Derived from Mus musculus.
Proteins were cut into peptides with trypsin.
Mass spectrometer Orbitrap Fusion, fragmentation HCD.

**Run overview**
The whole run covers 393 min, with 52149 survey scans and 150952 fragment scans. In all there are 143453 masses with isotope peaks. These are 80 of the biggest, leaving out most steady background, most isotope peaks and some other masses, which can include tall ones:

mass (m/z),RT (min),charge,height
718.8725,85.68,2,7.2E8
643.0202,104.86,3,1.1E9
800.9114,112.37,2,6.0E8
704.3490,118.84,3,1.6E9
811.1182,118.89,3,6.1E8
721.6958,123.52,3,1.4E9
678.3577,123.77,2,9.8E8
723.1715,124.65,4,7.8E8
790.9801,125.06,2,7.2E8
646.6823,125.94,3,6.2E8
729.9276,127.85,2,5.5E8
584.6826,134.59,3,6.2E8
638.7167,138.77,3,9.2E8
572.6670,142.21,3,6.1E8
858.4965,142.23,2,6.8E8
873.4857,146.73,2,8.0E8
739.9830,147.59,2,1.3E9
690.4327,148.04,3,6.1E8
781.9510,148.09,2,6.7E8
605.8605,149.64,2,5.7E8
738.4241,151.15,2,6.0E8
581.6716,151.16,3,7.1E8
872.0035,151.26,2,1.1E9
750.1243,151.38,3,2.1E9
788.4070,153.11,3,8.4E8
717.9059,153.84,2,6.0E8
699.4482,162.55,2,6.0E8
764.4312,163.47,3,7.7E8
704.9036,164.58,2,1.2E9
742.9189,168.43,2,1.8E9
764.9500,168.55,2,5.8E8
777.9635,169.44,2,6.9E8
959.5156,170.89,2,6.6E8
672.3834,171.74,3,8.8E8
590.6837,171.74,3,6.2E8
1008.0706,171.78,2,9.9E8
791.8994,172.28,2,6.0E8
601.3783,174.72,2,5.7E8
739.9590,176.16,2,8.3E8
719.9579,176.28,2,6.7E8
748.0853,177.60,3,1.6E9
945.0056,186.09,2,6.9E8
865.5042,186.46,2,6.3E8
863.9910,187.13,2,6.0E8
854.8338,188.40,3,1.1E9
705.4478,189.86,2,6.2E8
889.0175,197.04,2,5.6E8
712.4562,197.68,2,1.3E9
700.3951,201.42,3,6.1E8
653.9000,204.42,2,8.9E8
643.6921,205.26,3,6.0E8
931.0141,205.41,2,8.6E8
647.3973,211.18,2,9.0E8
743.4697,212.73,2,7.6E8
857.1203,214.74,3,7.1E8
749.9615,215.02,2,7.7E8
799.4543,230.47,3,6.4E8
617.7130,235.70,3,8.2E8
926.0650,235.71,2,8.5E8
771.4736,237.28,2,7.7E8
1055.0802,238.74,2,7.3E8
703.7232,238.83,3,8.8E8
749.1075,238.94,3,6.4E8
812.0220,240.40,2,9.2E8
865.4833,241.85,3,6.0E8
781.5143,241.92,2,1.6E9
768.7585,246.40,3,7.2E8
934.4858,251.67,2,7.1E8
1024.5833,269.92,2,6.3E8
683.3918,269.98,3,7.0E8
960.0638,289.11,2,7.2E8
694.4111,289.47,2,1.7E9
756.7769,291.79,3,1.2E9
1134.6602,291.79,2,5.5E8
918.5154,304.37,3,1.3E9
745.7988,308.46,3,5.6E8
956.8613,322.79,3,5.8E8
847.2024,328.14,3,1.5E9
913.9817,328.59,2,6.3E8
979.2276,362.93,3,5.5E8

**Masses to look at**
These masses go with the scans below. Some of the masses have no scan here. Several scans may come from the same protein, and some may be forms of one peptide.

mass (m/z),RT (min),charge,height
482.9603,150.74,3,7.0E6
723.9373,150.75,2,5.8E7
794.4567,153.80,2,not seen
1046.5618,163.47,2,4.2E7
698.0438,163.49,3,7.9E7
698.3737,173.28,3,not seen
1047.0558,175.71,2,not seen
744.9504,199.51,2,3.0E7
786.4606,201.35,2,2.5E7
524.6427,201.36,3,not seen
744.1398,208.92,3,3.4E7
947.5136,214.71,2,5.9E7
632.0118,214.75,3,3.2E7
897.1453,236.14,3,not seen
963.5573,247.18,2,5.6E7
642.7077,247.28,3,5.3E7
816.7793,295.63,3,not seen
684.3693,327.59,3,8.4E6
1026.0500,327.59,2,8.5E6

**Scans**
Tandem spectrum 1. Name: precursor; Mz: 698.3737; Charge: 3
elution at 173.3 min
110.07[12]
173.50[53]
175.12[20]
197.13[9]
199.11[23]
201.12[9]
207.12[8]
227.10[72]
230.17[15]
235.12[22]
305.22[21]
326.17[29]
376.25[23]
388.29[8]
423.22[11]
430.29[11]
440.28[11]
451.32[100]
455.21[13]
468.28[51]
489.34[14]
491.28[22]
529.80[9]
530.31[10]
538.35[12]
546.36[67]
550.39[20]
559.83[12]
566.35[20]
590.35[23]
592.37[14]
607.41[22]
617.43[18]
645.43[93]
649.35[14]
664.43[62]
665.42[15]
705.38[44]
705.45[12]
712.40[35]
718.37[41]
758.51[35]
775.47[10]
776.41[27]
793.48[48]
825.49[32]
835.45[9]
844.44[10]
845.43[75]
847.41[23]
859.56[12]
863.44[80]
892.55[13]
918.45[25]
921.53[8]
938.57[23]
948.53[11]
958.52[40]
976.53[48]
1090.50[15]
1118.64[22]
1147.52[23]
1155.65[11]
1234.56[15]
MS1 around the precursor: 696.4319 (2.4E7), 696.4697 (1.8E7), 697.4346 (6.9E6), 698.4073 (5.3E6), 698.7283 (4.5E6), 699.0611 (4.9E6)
Sequence: (tmtpro)-AIGVLTSGGDAQ(deam)GMNAAVR [high]
Source protein: ATP-dependent 6-phosphofructokinase, liver type (Pfkl, P12382) (or a close relative)
Identified fragments: 175.12 [y1] | 305.22 [intact tag] | 376.25 [b1] | 489.34 [b2] | 530.31 [y5] | 546.36 [b3] | 617.43 [a4] | 645.43 [b4] | 718.37 [y7] | 758.51 [b5] | 847.41 [y8] | 859.56 [b6] | 918.45 [y9] | 1090.50 [y11] | 1147.52 [y12] | 1234.56 [y13]

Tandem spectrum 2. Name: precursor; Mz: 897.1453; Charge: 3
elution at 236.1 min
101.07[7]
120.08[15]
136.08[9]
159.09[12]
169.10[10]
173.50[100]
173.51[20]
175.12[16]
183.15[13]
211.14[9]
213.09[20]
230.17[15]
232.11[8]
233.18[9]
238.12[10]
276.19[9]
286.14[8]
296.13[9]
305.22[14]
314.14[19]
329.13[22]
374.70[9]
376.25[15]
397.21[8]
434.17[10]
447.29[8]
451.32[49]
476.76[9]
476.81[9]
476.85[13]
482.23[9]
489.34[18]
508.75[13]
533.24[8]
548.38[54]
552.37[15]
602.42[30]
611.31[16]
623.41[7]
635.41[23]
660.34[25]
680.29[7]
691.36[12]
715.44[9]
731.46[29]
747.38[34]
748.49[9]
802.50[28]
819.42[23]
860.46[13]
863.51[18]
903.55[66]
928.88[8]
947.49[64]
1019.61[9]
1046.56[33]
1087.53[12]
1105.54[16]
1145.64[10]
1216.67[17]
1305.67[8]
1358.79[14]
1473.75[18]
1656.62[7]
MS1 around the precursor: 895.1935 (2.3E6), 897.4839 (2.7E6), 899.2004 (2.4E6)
Sequence: (tmtpro)-ALLEATPDTPAC(cam)VVSLSGNQSVR [high]
Source protein: ATP-dependent 6-phosphofructokinase, liver type (Pfkl, P12382)
Identified fragments: 101.07 [imm(Q)] | 175.12 [y1] | 296.13 [TPD-H2O internal] | 305.22 [intact tag] | 314.14 [TPD internal] | 329.13 [PAC(cam) internal] | 376.25 [b1] | 482.23 [PDTPA internal] | 489.34 [b2] | 602.42 [b3] | 660.34 [y6] | 731.46 [b4] | 747.38 [y7] | 802.50 [b5] | 860.46 [y8] | 903.55 [b6] | 947.49 [y9] | 1046.56 [y10] | 1145.64 [y11] | 1216.67 [b9] | 1305.67 [y12] | 1473.75 [y14]

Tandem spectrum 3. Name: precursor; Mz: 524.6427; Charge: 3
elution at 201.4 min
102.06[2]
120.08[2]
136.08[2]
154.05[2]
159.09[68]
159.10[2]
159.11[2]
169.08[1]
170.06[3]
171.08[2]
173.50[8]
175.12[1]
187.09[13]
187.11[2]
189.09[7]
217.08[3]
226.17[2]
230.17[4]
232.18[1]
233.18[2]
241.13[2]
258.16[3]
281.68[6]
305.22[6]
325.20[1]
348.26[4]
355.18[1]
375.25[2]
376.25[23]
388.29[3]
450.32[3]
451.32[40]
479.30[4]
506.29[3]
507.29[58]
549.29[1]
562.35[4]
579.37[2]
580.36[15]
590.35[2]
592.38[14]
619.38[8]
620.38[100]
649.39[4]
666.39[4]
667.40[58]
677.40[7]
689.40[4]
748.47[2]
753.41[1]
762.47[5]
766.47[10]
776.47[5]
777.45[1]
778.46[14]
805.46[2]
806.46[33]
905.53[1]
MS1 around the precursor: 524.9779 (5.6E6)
Sequence: (tmtpro)-AMLWVSEK(tmtpro) [high]
Source protein: ATP-dependent 6-phosphofructokinase, liver type (Pfkl, P12382)
Identified fragments: 102.06 [imm(E)] | 159.09 [imm(W)] | 159.11 [VS-CO internal] | 187.11 [VS internal] | 189.09 [SE-CO internal] | 217.08 [SE internal] | 226.17 [y1 2+] | 281.68 [y2-H2O 2+] | 305.22 [intact tag] | 325.20 [y3-H2O 2+] | 348.26 [a1] | 376.25 [b1] | 451.32 [y1] | 479.30 [a2] | 507.29 [b2] | 562.35 [y2-H2O] | 580.36 [y2] | 592.38 [a3] | 620.38 [b3] | 649.39 [y3-H2O] | 667.40 [y3] | 766.47 [y4] | 778.46 [a4] | 806.46 [b4] | 905.53 [b5]

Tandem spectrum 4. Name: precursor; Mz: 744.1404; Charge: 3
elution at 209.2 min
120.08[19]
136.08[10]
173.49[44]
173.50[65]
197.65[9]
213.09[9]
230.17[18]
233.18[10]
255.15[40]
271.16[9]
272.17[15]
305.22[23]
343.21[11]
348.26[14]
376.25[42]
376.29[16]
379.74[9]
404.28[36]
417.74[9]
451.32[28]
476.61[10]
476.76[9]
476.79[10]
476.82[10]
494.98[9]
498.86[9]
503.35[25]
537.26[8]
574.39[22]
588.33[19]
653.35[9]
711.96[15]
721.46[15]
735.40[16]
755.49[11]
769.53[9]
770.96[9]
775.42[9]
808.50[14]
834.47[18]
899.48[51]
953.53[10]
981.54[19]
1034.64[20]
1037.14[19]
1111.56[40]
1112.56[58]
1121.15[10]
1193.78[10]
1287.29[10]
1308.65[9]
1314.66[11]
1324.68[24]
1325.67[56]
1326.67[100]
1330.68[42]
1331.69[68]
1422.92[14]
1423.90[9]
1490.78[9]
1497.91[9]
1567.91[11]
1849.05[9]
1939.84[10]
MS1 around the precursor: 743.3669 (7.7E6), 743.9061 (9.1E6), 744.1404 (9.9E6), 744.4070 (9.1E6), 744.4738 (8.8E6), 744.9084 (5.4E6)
Sequence: (tmtpro)-VVAFSPVTELK(tmtpro)K(tmtpro) [high]
Source protein: ATP-dependent 6-phosphofructokinase, liver type (Pfkl, P12382)
Identified fragments: 120.08 [imm(F)] | 305.22 [intact tag] | 376.29 [a1] | 404.28 [b1] | 451.32 [y1] | 498.86 [y3 2+] | 503.35 [b2] | 574.39 [b3] | 711.96 [y7 2+] | 721.46 [b4] | 755.49 [y8 2+] | 808.50 [b5] | 1422.92 [y7]
Another precursor seems to contribute: (tmtpro)-APDFVFYAPR (2+), giving 272.17 [y2] | 343.21 [y3] | 588.33 [b3] | 653.35 [y5] | 735.40 [b4] | 834.47 [b5] | 899.48 [y7] | 981.54 [b6] | 1111.56 [y9]

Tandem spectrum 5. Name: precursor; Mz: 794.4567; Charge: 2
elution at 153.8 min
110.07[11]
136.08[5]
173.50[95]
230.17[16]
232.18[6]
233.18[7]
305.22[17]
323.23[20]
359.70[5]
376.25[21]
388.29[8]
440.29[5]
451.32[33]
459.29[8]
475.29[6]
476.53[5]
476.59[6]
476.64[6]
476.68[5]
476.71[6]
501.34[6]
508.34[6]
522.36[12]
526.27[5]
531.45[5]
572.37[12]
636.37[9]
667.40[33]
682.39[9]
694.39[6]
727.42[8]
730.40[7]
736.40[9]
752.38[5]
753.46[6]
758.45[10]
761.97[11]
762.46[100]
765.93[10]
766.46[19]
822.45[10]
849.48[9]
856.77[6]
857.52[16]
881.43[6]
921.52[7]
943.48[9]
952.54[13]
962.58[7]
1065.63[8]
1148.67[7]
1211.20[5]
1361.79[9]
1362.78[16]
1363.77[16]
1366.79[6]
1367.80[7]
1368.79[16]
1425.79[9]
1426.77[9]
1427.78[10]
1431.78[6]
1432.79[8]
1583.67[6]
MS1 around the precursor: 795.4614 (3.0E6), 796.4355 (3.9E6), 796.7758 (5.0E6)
Compared with scan 3, the neutral mass is about 15.99 Da heavier. Shared peaks include scan 3's b1, y1, y3 and y4. Shifted by that mass: that scan's b3 to 636.37, b4 to 822.45, b5 to 921.52.
Sequence: (tmtpro)-AM(ox)LWVSEK(tmtpro) [high]
Source protein: ATP-dependent 6-phosphofructokinase, liver type (Pfkl, P12382)
Identified fragments: 305.22 [intact tag] | 376.25 [b1] | 451.32 [y1] | 459.29 [b2-CH4SO] | 572.37 [b3-CH4SO] | 636.37 [b3] | 667.40 [y3] | 758.45 [b4-CH4SO] | 762.46 [prec-CH4SO 2+] | 766.46 [y4] | 822.45 [b4] | 857.52 [b5-CH4SO] | 921.52 [b5] | 952.54 [y5] | 1065.63 [y6] | 1148.67 [y7-CH4SO]

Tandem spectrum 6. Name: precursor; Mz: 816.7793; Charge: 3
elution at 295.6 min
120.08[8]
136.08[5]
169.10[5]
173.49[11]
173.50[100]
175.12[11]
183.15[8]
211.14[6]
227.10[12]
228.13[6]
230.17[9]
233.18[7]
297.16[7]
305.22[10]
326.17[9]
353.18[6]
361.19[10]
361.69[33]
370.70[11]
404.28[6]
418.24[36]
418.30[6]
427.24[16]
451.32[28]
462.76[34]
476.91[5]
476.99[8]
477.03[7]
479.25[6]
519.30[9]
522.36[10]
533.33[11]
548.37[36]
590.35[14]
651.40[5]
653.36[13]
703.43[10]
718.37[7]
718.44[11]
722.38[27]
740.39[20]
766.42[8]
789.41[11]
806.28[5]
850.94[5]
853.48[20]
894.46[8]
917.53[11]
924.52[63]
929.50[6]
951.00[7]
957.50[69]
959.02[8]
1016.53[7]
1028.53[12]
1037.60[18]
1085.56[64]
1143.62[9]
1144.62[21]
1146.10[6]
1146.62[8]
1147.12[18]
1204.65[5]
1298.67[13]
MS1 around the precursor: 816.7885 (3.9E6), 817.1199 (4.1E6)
Sequence: (tmtpro)-SNFSLAILNVGAPAAGMNAAVR [fairly high]
Source protein: ATP-dependent 6-phosphofructokinase, liver type (Pfkl, P12382)
Identified fragments: 120.08 [imm(F)] | 175.12 [y1] | 228.13 [VGA internal] | 297.16 [GAPA internal] | 305.22 [intact tag] | 479.25 [y10 2+] | 653.36 [b3] | 718.37 [y7] | 722.38 [b4-H2O] | 740.39 [b4] | 789.41 [y8] | 853.48 [b5] | 924.52 [b6] | 957.50 [y10] | 1028.53 [y11] | 1037.60 [b7] | 1085.56 [y12] | 1298.67 [y14]

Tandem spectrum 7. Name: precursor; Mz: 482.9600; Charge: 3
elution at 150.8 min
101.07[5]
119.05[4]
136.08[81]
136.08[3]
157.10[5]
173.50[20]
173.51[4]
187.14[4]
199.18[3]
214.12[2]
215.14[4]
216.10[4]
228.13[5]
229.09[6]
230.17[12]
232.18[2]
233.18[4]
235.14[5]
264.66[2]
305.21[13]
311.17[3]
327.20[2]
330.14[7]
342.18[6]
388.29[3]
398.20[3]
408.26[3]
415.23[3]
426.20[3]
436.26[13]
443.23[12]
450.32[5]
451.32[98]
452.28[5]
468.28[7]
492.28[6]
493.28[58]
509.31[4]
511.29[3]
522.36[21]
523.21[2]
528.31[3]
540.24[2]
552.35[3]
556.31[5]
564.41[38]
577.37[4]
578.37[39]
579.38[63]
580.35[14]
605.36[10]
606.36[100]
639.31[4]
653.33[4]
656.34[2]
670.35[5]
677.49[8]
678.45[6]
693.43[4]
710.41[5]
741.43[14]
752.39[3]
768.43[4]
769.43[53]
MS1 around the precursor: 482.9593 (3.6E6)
Sequence: (tmtpro)-MGIYVGAK(tmtpro) [high]
Source protein: ATP-dependent 6-phosphofructokinase, liver type (Pfkl, P12382)
Identified fragments: 136.08 [imm(Y)] | 157.10 [VG internal] | 228.13 [VGA internal] | 305.21 [intact tag] | 408.26 [a1] | 436.26 [b1] | 451.32 [y1] | 493.28 [b2] | 522.36 [y2] | 578.37 [a3] | 579.38 [y3] | 606.36 [b3] | 678.45 [y4] | 741.43 [a4] | 769.43 [b4]

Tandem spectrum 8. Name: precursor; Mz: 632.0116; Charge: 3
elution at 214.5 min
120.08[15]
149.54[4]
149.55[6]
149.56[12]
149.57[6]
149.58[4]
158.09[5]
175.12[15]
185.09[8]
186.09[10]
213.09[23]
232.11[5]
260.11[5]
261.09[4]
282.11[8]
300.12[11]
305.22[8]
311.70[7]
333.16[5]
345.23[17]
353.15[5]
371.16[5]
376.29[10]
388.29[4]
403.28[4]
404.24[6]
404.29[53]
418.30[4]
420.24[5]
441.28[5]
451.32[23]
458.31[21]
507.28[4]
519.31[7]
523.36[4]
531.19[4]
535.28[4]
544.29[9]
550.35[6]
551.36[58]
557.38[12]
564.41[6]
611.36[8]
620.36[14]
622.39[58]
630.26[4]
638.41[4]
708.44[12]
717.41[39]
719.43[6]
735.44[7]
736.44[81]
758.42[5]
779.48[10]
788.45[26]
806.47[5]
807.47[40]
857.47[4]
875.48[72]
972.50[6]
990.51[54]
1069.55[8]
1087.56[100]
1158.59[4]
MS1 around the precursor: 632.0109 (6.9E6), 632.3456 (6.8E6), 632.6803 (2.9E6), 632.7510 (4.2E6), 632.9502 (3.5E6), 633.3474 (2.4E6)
Sequence: (tmtpro)-VFANAPDSAC(cam)VIGLR [high]
Source protein: ATP-dependent 6-phosphofructokinase, liver type (Pfkl, P12382)
Identified fragments: 120.08 [imm(F)] | 158.09 [y1-NH3] | 175.12 [y1] | 185.09 [PD-CO internal] | 186.09 [AN internal] | 213.09 [PD internal] | 232.11 [C(cam)V-CO internal] | 260.11 [C(cam)V internal] | 282.11 [PDS-H2O internal] | 300.12 [PDS internal] | 305.22 [intact tag] | 333.16 [FAN internal] | 345.23 [y3] | 371.16 [APDS internal] | 376.29 [a1] | 404.29 [b1] | 441.28 [y4-NH3] | 458.31 [y4] | 523.36 [a2] | 531.19 [PDSAC(cam) internal] | 535.28 [y10-H2O 2+] | 544.29 [y10 2+] | 551.36 [b2] | 557.38 [y5] | 622.39 [b3] | 630.26 [PDSAC(cam)V internal] | 708.44 [a4] | 717.41 [y6] | 736.44 [b4] | 779.48 [a5] | 788.45 [y7] | 807.47 [b5] | 857.47 [y8-H2O] | 875.48 [y8] | 972.50 [y9-H2O] | 990.51 [y9] | 1069.55 [y10-H2O] | 1087.56 [y10] | 1158.59 [y11]

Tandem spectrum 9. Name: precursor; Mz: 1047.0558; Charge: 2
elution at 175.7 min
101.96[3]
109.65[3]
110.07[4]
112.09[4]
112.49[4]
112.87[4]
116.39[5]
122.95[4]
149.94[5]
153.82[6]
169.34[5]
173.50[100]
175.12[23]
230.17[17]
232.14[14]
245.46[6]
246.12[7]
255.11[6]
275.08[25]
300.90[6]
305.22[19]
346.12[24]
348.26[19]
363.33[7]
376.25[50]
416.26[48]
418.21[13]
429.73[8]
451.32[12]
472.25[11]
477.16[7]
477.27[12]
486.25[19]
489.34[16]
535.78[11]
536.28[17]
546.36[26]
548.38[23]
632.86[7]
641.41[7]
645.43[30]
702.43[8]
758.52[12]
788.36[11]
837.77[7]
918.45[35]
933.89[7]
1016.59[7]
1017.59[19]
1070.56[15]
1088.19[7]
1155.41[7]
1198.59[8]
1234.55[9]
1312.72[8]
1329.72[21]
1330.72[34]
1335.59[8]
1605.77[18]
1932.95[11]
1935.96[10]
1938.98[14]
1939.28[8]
The same neutral mass as scan 1, in a different charge state, but 2 min later. A modification may sit on another residue here, which would move the fragments between the two sites. Shared peaks include scan 1's b1, b2, b3, b4, b5, y1, y9 and y13.
Sequence: (tmtpro)-AIGVLTSGGDAQGMN(deam)AAVR [fairly high]
Source protein: ATP-dependent 6-phosphofructokinase, liver type (Pfkl, P12382) (or a close relative)
Identified fragments: 112.09 [imm(R-NH3)] | 175.12 [y1] | 305.22 [intact tag] | 348.26 [a1] | 376.25 [b1] | 416.26 [y4] | 489.34 [b2] | 546.36 [b3] | 645.43 [b4] | 758.52 [b5] | 918.45 [y9] | 1234.55 [y13] | 1335.59 [y14]

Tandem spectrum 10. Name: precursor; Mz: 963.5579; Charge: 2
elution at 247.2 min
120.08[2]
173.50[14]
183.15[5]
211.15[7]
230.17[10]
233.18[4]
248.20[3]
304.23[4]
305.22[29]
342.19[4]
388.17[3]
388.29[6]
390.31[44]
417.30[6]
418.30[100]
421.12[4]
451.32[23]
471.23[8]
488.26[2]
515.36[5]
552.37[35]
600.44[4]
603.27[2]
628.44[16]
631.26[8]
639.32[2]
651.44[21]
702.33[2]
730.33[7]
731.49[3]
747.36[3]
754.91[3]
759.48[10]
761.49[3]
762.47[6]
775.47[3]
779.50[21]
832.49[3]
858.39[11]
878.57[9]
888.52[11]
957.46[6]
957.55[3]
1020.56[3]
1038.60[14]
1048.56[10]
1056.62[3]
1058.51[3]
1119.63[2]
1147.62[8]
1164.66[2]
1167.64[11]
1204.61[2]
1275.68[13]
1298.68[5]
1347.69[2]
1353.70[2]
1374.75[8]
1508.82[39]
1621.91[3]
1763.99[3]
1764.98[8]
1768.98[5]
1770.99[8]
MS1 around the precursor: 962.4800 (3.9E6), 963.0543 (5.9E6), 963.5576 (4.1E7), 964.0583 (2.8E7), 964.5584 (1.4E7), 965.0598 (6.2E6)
Sequence: (tmtpro)-LPLMEC(cam)VQVTK(tmtpro) [high]
Source protein: ATP-dependent 6-phosphofructokinase, liver type (Pfkl, P12382) (or a close relative)
Identified fragments: 183.15 [PL-CO internal] | 211.15 [PL internal] | 305.22 [intact tag] | 342.19 [PLM internal] | 388.17 [C(cam)VQ internal] | 390.31 [a1] | 418.30 [b1] | 421.12 [MEC(cam) internal] | 451.32 [y1] | 471.23 [PLME internal] | 515.36 [b2] | 552.37 [y2] | 600.44 [a3] | 628.44 [b3] | 631.26 [PLMEC(cam) internal] | 651.44 [y3] | 730.33 [PLMEC(cam)V internal] | 731.49 [a4] | 754.91 [y10 2+] | 759.48 [b4] | 761.49 [y4-H2O] | 762.47 [y4-NH3] | 779.50 [y4] | 878.57 [y5] | 888.52 [b5] | 1020.56 [a6] | 1038.60 [y6] | 1048.56 [b6] | 1119.63 [a7] | 1147.62 [b7] | 1167.64 [y7] | 1275.68 [b8] | 1298.68 [y8] | 1374.75 [b9] | 1508.82 [y10]

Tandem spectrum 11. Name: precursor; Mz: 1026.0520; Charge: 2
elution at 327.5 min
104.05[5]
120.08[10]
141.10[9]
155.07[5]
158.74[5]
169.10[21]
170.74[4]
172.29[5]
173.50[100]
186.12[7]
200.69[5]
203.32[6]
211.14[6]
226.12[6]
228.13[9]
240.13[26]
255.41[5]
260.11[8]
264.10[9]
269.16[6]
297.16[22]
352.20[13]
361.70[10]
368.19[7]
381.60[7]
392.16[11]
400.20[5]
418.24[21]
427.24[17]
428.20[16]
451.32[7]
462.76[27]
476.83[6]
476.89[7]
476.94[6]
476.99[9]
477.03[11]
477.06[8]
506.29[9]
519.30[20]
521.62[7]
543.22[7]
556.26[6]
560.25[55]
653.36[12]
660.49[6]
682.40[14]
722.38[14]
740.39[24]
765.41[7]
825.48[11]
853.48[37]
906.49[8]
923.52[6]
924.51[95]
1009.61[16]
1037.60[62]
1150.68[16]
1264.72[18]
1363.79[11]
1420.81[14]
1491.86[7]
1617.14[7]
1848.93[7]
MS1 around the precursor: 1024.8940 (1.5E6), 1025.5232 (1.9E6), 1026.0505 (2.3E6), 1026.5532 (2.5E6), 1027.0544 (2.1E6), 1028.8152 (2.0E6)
Relative to scan 6, the neutral mass is about 397.23 Da lighter. The peaks in common include that scan's b3, b4, b5, b6 and b7.
Sequence: (tmtpro)-SNFSLAILNVGAPAAGMN [high]
Source protein: ATP-dependent 6-phosphofructokinase, liver type (Pfkl, P12382)
Identified fragments: 104.05 [imm(M)] | 120.08 [imm(F)] | 141.10 [AP-CO internal] | 169.10 [AP internal] | 226.12 [GAP internal] | 228.13 [LN internal] | 240.13 [APA internal] | 260.11 [AGM internal] | 264.10 [y2] | 297.16 [GAPA internal] | 392.16 [y4] | 428.20 [PAAGM internal] | 506.29 [b2] | 543.22 [y6-NH3] | 560.25 [y6] | 653.36 [b3] | 722.38 [b4-H2O] | 740.39 [b4] | 853.48 [b5] | 924.51 [b6] | 1009.61 [a7] | 1037.60 [b7] | 1150.68 [b8] | 1264.72 [b9] | 1363.79 [b10] | 1420.81 [b11] | 1491.86 [b12]

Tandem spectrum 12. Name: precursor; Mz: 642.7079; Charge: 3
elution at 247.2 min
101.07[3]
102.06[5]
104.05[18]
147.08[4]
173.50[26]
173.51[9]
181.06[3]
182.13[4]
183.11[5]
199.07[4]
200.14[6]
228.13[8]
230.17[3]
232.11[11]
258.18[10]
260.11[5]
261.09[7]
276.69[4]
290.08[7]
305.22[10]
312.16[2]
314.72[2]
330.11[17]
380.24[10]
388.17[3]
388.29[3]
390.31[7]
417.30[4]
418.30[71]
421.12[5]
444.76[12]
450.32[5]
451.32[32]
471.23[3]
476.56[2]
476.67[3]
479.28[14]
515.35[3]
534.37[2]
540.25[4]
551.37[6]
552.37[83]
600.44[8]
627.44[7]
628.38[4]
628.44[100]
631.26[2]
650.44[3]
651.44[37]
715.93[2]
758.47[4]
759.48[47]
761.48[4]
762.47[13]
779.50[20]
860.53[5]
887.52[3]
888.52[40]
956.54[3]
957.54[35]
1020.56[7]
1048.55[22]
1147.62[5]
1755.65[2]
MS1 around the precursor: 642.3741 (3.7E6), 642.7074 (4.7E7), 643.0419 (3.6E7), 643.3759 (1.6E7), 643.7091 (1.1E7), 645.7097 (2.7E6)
The same neutral mass as scan 10, in a different charge state and at about the same time. The peaks in common include scan 10's b4, b5, b6, b7, y1, y2, y3 and y4.
Sequence: (tmtpro)-LPLMEC(cam)VQVTK(tmtpro) [high]
Source protein: ATP-dependent 6-phosphofructokinase, liver type (Pfkl, P12382) (or a close relative)
Identified fragments: 101.07 [imm(Q)] | 102.06 [imm(E)] | 104.05 [imm(M)] | 200.14 [VQ-CO internal] | 228.13 [VQ internal] | 232.11 [C(cam)V-CO internal] | 260.11 [C(cam)V internal] | 261.09 [ME internal] | 276.69 [y2 2+] | 290.08 [EC(cam) internal] | 305.22 [intact tag] | 388.17 [C(cam)VQ internal] | 390.31 [a1] | 418.30 [b1] | 421.12 [MEC(cam) internal] | 451.32 [y1] | 471.23 [PLME internal] | 515.35 [b2] | 552.37 [y2] | 600.44 [a3] | 628.44 [b3] | 631.26 [PLMEC(cam) internal] | 651.44 [y3] | 759.48 [b4] | 761.48 [y4-H2O] | 762.47 [y4-NH3] | 779.50 [y4] | 860.53 [a5] | 888.52 [b5] | 1020.56 [a6] | 1048.55 [b6] | 1147.62 [b7]

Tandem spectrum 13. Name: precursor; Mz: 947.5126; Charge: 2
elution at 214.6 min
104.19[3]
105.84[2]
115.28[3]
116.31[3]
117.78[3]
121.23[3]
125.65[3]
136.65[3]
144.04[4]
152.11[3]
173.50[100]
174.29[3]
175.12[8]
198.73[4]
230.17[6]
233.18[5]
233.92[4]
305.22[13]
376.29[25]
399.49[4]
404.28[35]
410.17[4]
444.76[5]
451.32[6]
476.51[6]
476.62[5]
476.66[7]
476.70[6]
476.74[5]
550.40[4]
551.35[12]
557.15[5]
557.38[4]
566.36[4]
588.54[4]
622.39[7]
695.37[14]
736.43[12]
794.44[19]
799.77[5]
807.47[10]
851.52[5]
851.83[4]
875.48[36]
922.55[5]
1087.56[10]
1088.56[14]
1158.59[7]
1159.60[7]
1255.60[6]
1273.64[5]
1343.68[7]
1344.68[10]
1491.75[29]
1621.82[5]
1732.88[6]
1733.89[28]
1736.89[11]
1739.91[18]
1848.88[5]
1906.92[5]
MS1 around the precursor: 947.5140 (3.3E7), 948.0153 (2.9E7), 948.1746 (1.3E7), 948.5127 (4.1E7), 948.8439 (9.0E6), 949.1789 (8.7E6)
The same neutral mass as scan 8, at another charge and at about the same time. The peaks in common include that scan's b3, b4, b5, y1, y5, y8, y10 and y11.
Sequence: (tmtpro)-VFANAPDSAC(cam)VIGLR [high]
Source protein: ATP-dependent 6-phosphofructokinase, liver type (Pfkl, P12382)
Identified fragments: 175.12 [y1] | 305.22 [intact tag] | 376.29 [a1] | 404.28 [b1] | 551.35 [b2] | 557.38 [y5] | 622.39 [b3] | 736.43 [b4] | 807.47 [b5] | 875.48 [y8] | 1087.56 [y10] | 1158.59 [y11] | 1159.60 [b9-H2O] | 1343.68 [y13] | 1344.68 [y13 isotope]
Another precursor seems to contribute: (tmtpro)-FQDVPSAGGESVAGGGTVATALDK(tmtpro) (3+), giving 451.32 [y1] | 695.37 [b3] | 794.44 [b4] | 851.52 [y5] | 922.55 [y6]

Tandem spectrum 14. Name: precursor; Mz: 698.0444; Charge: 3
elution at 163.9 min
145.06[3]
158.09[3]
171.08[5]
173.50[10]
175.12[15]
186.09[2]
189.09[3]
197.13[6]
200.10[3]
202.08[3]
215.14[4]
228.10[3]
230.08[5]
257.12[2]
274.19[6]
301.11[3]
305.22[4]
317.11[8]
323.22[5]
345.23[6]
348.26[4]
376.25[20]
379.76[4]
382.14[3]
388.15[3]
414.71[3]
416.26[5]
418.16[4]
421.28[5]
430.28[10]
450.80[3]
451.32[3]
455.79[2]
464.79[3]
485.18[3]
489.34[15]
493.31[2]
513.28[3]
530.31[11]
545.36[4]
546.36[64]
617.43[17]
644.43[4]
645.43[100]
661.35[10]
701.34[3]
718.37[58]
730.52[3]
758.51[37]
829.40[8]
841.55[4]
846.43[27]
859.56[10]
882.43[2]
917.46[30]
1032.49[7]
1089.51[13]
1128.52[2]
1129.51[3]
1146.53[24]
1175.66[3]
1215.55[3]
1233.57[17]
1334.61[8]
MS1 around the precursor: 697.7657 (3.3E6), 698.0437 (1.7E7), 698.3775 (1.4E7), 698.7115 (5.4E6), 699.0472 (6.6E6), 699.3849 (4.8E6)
Compared with scan 9, the neutral mass is about 0.99 Da lighter. The peaks in common include that scan's b1, b2, b3, b4, b5, y1 and y4. Moved by the same mass: scan 9's y9 to 917.46, y13 to 1233.57, y14 to 1334.61.
Sequence: (tmtpro)-AIGVLTSGGDAQGMNAAVR [high]
Source protein: ATP-dependent 6-phosphofructokinase, liver type (Pfkl, P12382) (or a close relative)
Identified fragments: 145.06 [SG internal] | 158.09 [y1-NH3] | 171.08 [TS-H2O internal] | 175.12 [y1] | 186.09 [QG internal] | 189.09 [TS internal] | 197.13 [LT-H2O internal] | 200.10 [AQ internal] | 202.08 [SGG internal] | 215.14 [LT internal] | 230.08 [GGD internal] | 257.12 [AQG internal] | 274.19 [y2] | 301.11 [GGDA internal] | 305.22 [intact tag] | 317.11 [SGGD internal] | 345.23 [y3] | 348.26 [a1] | 376.25 [b1] | 416.26 [y4] | 489.34 [b2] | 513.28 [y5-NH3] | 530.31 [y5] | 546.36 [b3] | 617.43 [a4] | 645.43 [b4] | 661.35 [y6] | 701.34 [y7-NH3] | 718.37 [y7] | 730.52 [a5] | 758.51 [b5] | 829.40 [y8-NH3] | 841.55 [b6-H2O] | 846.43 [y8] | 859.56 [b6] | 917.46 [y9] | 1032.49 [y10] | 1089.51 [y11] | 1128.52 [y12-H2O] | 1129.51 [y12-NH3] | 1146.53 [y12] | 1175.66 [b10] | 1215.55 [y13-H2O] | 1233.57 [y13] | 1334.61 [y14]

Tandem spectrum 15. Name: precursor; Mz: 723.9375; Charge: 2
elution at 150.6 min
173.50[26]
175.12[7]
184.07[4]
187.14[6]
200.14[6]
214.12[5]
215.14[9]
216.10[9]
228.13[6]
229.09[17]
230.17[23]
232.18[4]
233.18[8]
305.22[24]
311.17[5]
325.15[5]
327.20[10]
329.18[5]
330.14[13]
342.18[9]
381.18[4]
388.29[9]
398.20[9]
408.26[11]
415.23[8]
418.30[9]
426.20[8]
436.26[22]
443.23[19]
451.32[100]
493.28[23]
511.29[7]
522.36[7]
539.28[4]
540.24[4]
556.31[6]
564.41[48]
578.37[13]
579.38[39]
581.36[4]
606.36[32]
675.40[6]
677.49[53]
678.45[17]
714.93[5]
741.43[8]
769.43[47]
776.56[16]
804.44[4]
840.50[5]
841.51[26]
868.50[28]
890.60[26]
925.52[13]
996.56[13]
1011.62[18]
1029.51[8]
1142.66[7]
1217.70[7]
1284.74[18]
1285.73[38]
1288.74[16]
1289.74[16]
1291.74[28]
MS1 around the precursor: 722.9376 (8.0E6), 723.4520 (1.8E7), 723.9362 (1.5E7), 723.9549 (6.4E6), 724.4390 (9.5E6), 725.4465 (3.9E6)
Same neutral mass as scan 7, at another charge and at about the same time. The peaks in common include that scan's b1, b2, b3, b4, y1, y2, y3 and y4.
Sequence: (tmtpro)-MGIYVGAK(tmtpro) [high]
Source protein: ATP-dependent 6-phosphofructokinase, liver type (Pfkl, P12382)
Identified fragments: 228.13 [VGA internal] | 305.22 [intact tag] | 408.26 [a1] | 436.26 [b1] | 451.32 [y1] | 493.28 [b2] | 522.36 [y2] | 578.37 [a3] | 579.38 [y3] | 606.36 [b3] | 678.45 [y4] | 714.93 [prec-H2O 2+] | 741.43 [a4] | 769.43 [b4] | 840.50 [a5] | 841.51 [y5] | 868.50 [b5] | 925.52 [b6] | 996.56 [b7] | 1011.62 [y7]

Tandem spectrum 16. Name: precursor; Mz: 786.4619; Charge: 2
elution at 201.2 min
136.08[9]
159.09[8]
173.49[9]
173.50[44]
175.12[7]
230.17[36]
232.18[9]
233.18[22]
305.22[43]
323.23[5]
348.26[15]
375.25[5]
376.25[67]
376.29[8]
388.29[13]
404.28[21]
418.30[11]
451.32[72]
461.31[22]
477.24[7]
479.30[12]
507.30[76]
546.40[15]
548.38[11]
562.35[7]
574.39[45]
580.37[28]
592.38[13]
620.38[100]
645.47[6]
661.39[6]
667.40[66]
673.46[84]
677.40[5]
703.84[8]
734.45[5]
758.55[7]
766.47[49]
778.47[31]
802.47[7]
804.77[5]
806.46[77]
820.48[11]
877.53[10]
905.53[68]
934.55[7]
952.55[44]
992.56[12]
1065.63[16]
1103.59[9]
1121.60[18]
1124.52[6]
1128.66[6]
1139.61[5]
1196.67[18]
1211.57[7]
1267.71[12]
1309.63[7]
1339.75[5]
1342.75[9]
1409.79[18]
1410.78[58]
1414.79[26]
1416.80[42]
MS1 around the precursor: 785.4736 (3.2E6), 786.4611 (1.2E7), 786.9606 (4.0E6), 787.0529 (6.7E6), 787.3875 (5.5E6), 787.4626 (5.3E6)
Same neutral mass as scan 3, in a different charge state and at about the same time. Shared peaks include that scan's b2, b3, b4, b5, y1, y2, y3 and y4.
Sequence: (tmtpro)-AMLWVSEK(tmtpro) [high]
Source protein: ATP-dependent 6-phosphofructokinase, liver type (Pfkl, P12382)
Identified fragments: 159.09 [imm(W)] | 305.22 [intact tag] | 348.26 [a1] | 376.25 [b1] | 451.32 [y1] | 479.30 [a2] | 507.30 [b2] | 562.35 [y2-H2O] | 580.37 [y2] | 592.38 [a3] | 620.38 [b3] | 667.40 [y3] | 766.47 [y4] | 778.47 [a4] | 806.46 [b4] | 877.53 [a5] | 905.53 [b5] | 952.55 [y5] | 992.56 [b6] | 1065.63 [y6] | 1103.59 [b7-H2O] | 1121.60 [b7] | 1196.67 [y7]

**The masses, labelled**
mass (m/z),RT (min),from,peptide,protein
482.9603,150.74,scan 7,(tmtpro)-MGIYVGAK(tmtpro),Pfkl
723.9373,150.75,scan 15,(tmtpro)-MGIYVGAK(tmtpro),Pfkl
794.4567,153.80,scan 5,(tmtpro)-AM(ox)LWVSEK(tmtpro),Pfkl
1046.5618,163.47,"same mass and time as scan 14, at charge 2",(tmtpro)-AIGVLTSGGDAQGMNAAVR,Pfkl (or a close relative)
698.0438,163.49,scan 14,(tmtpro)-AIGVLTSGGDAQGMNAAVR,Pfkl (or a close relative)
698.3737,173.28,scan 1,(tmtpro)-AIGVLTSGGDAQ(deam)GMNAAVR,Pfkl (or a close relative)
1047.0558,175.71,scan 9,(tmtpro)-AIGVLTSGGDAQGMN(deam)AAVR,Pfkl (or a close relative)
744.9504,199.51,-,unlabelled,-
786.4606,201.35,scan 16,(tmtpro)-AMLWVSEK(tmtpro),Pfkl
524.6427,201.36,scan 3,(tmtpro)-AMLWVSEK(tmtpro),Pfkl
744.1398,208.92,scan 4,(tmtpro)-VVAFSPVTELK(tmtpro)K(tmtpro),Pfkl
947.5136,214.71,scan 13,(tmtpro)-VFANAPDSAC(cam)VIGLR,Pfkl
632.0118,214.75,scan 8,(tmtpro)-VFANAPDSAC(cam)VIGLR,Pfkl
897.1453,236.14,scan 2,(tmtpro)-ALLEATPDTPAC(cam)VVSLSGNQSVR,Pfkl
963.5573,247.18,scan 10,(tmtpro)-LPLMEC(cam)VQVTK(tmtpro),Pfkl (or a close relative)
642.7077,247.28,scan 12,(tmtpro)-LPLMEC(cam)VQVTK(tmtpro),Pfkl (or a close relative)
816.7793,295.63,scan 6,(tmtpro)-SNFSLAILNVGAPAAGMNAAVR,Pfkl
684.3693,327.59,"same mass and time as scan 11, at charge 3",(tmtpro)-SNFSLAILNVGAPAAGMN,Pfkl
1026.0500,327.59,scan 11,(tmtpro)-SNFSLAILNVGAPAAGMN,Pfkl

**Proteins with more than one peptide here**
- Scans 1, 2, 3, 4, 5, 6, 7, 8, 9, 10, 11, 12, 13, 14, 15 and 16: 9 peptides of ATP-dependent 6-phosphofructokinase, liver type (Pfkl, P12382). These scans cover residues 17-35, 40-47, 323-356, 398-419, 682-689, 699-713 and 716-727 of its 780 residues. 2 of the peptides could also come from a close relative.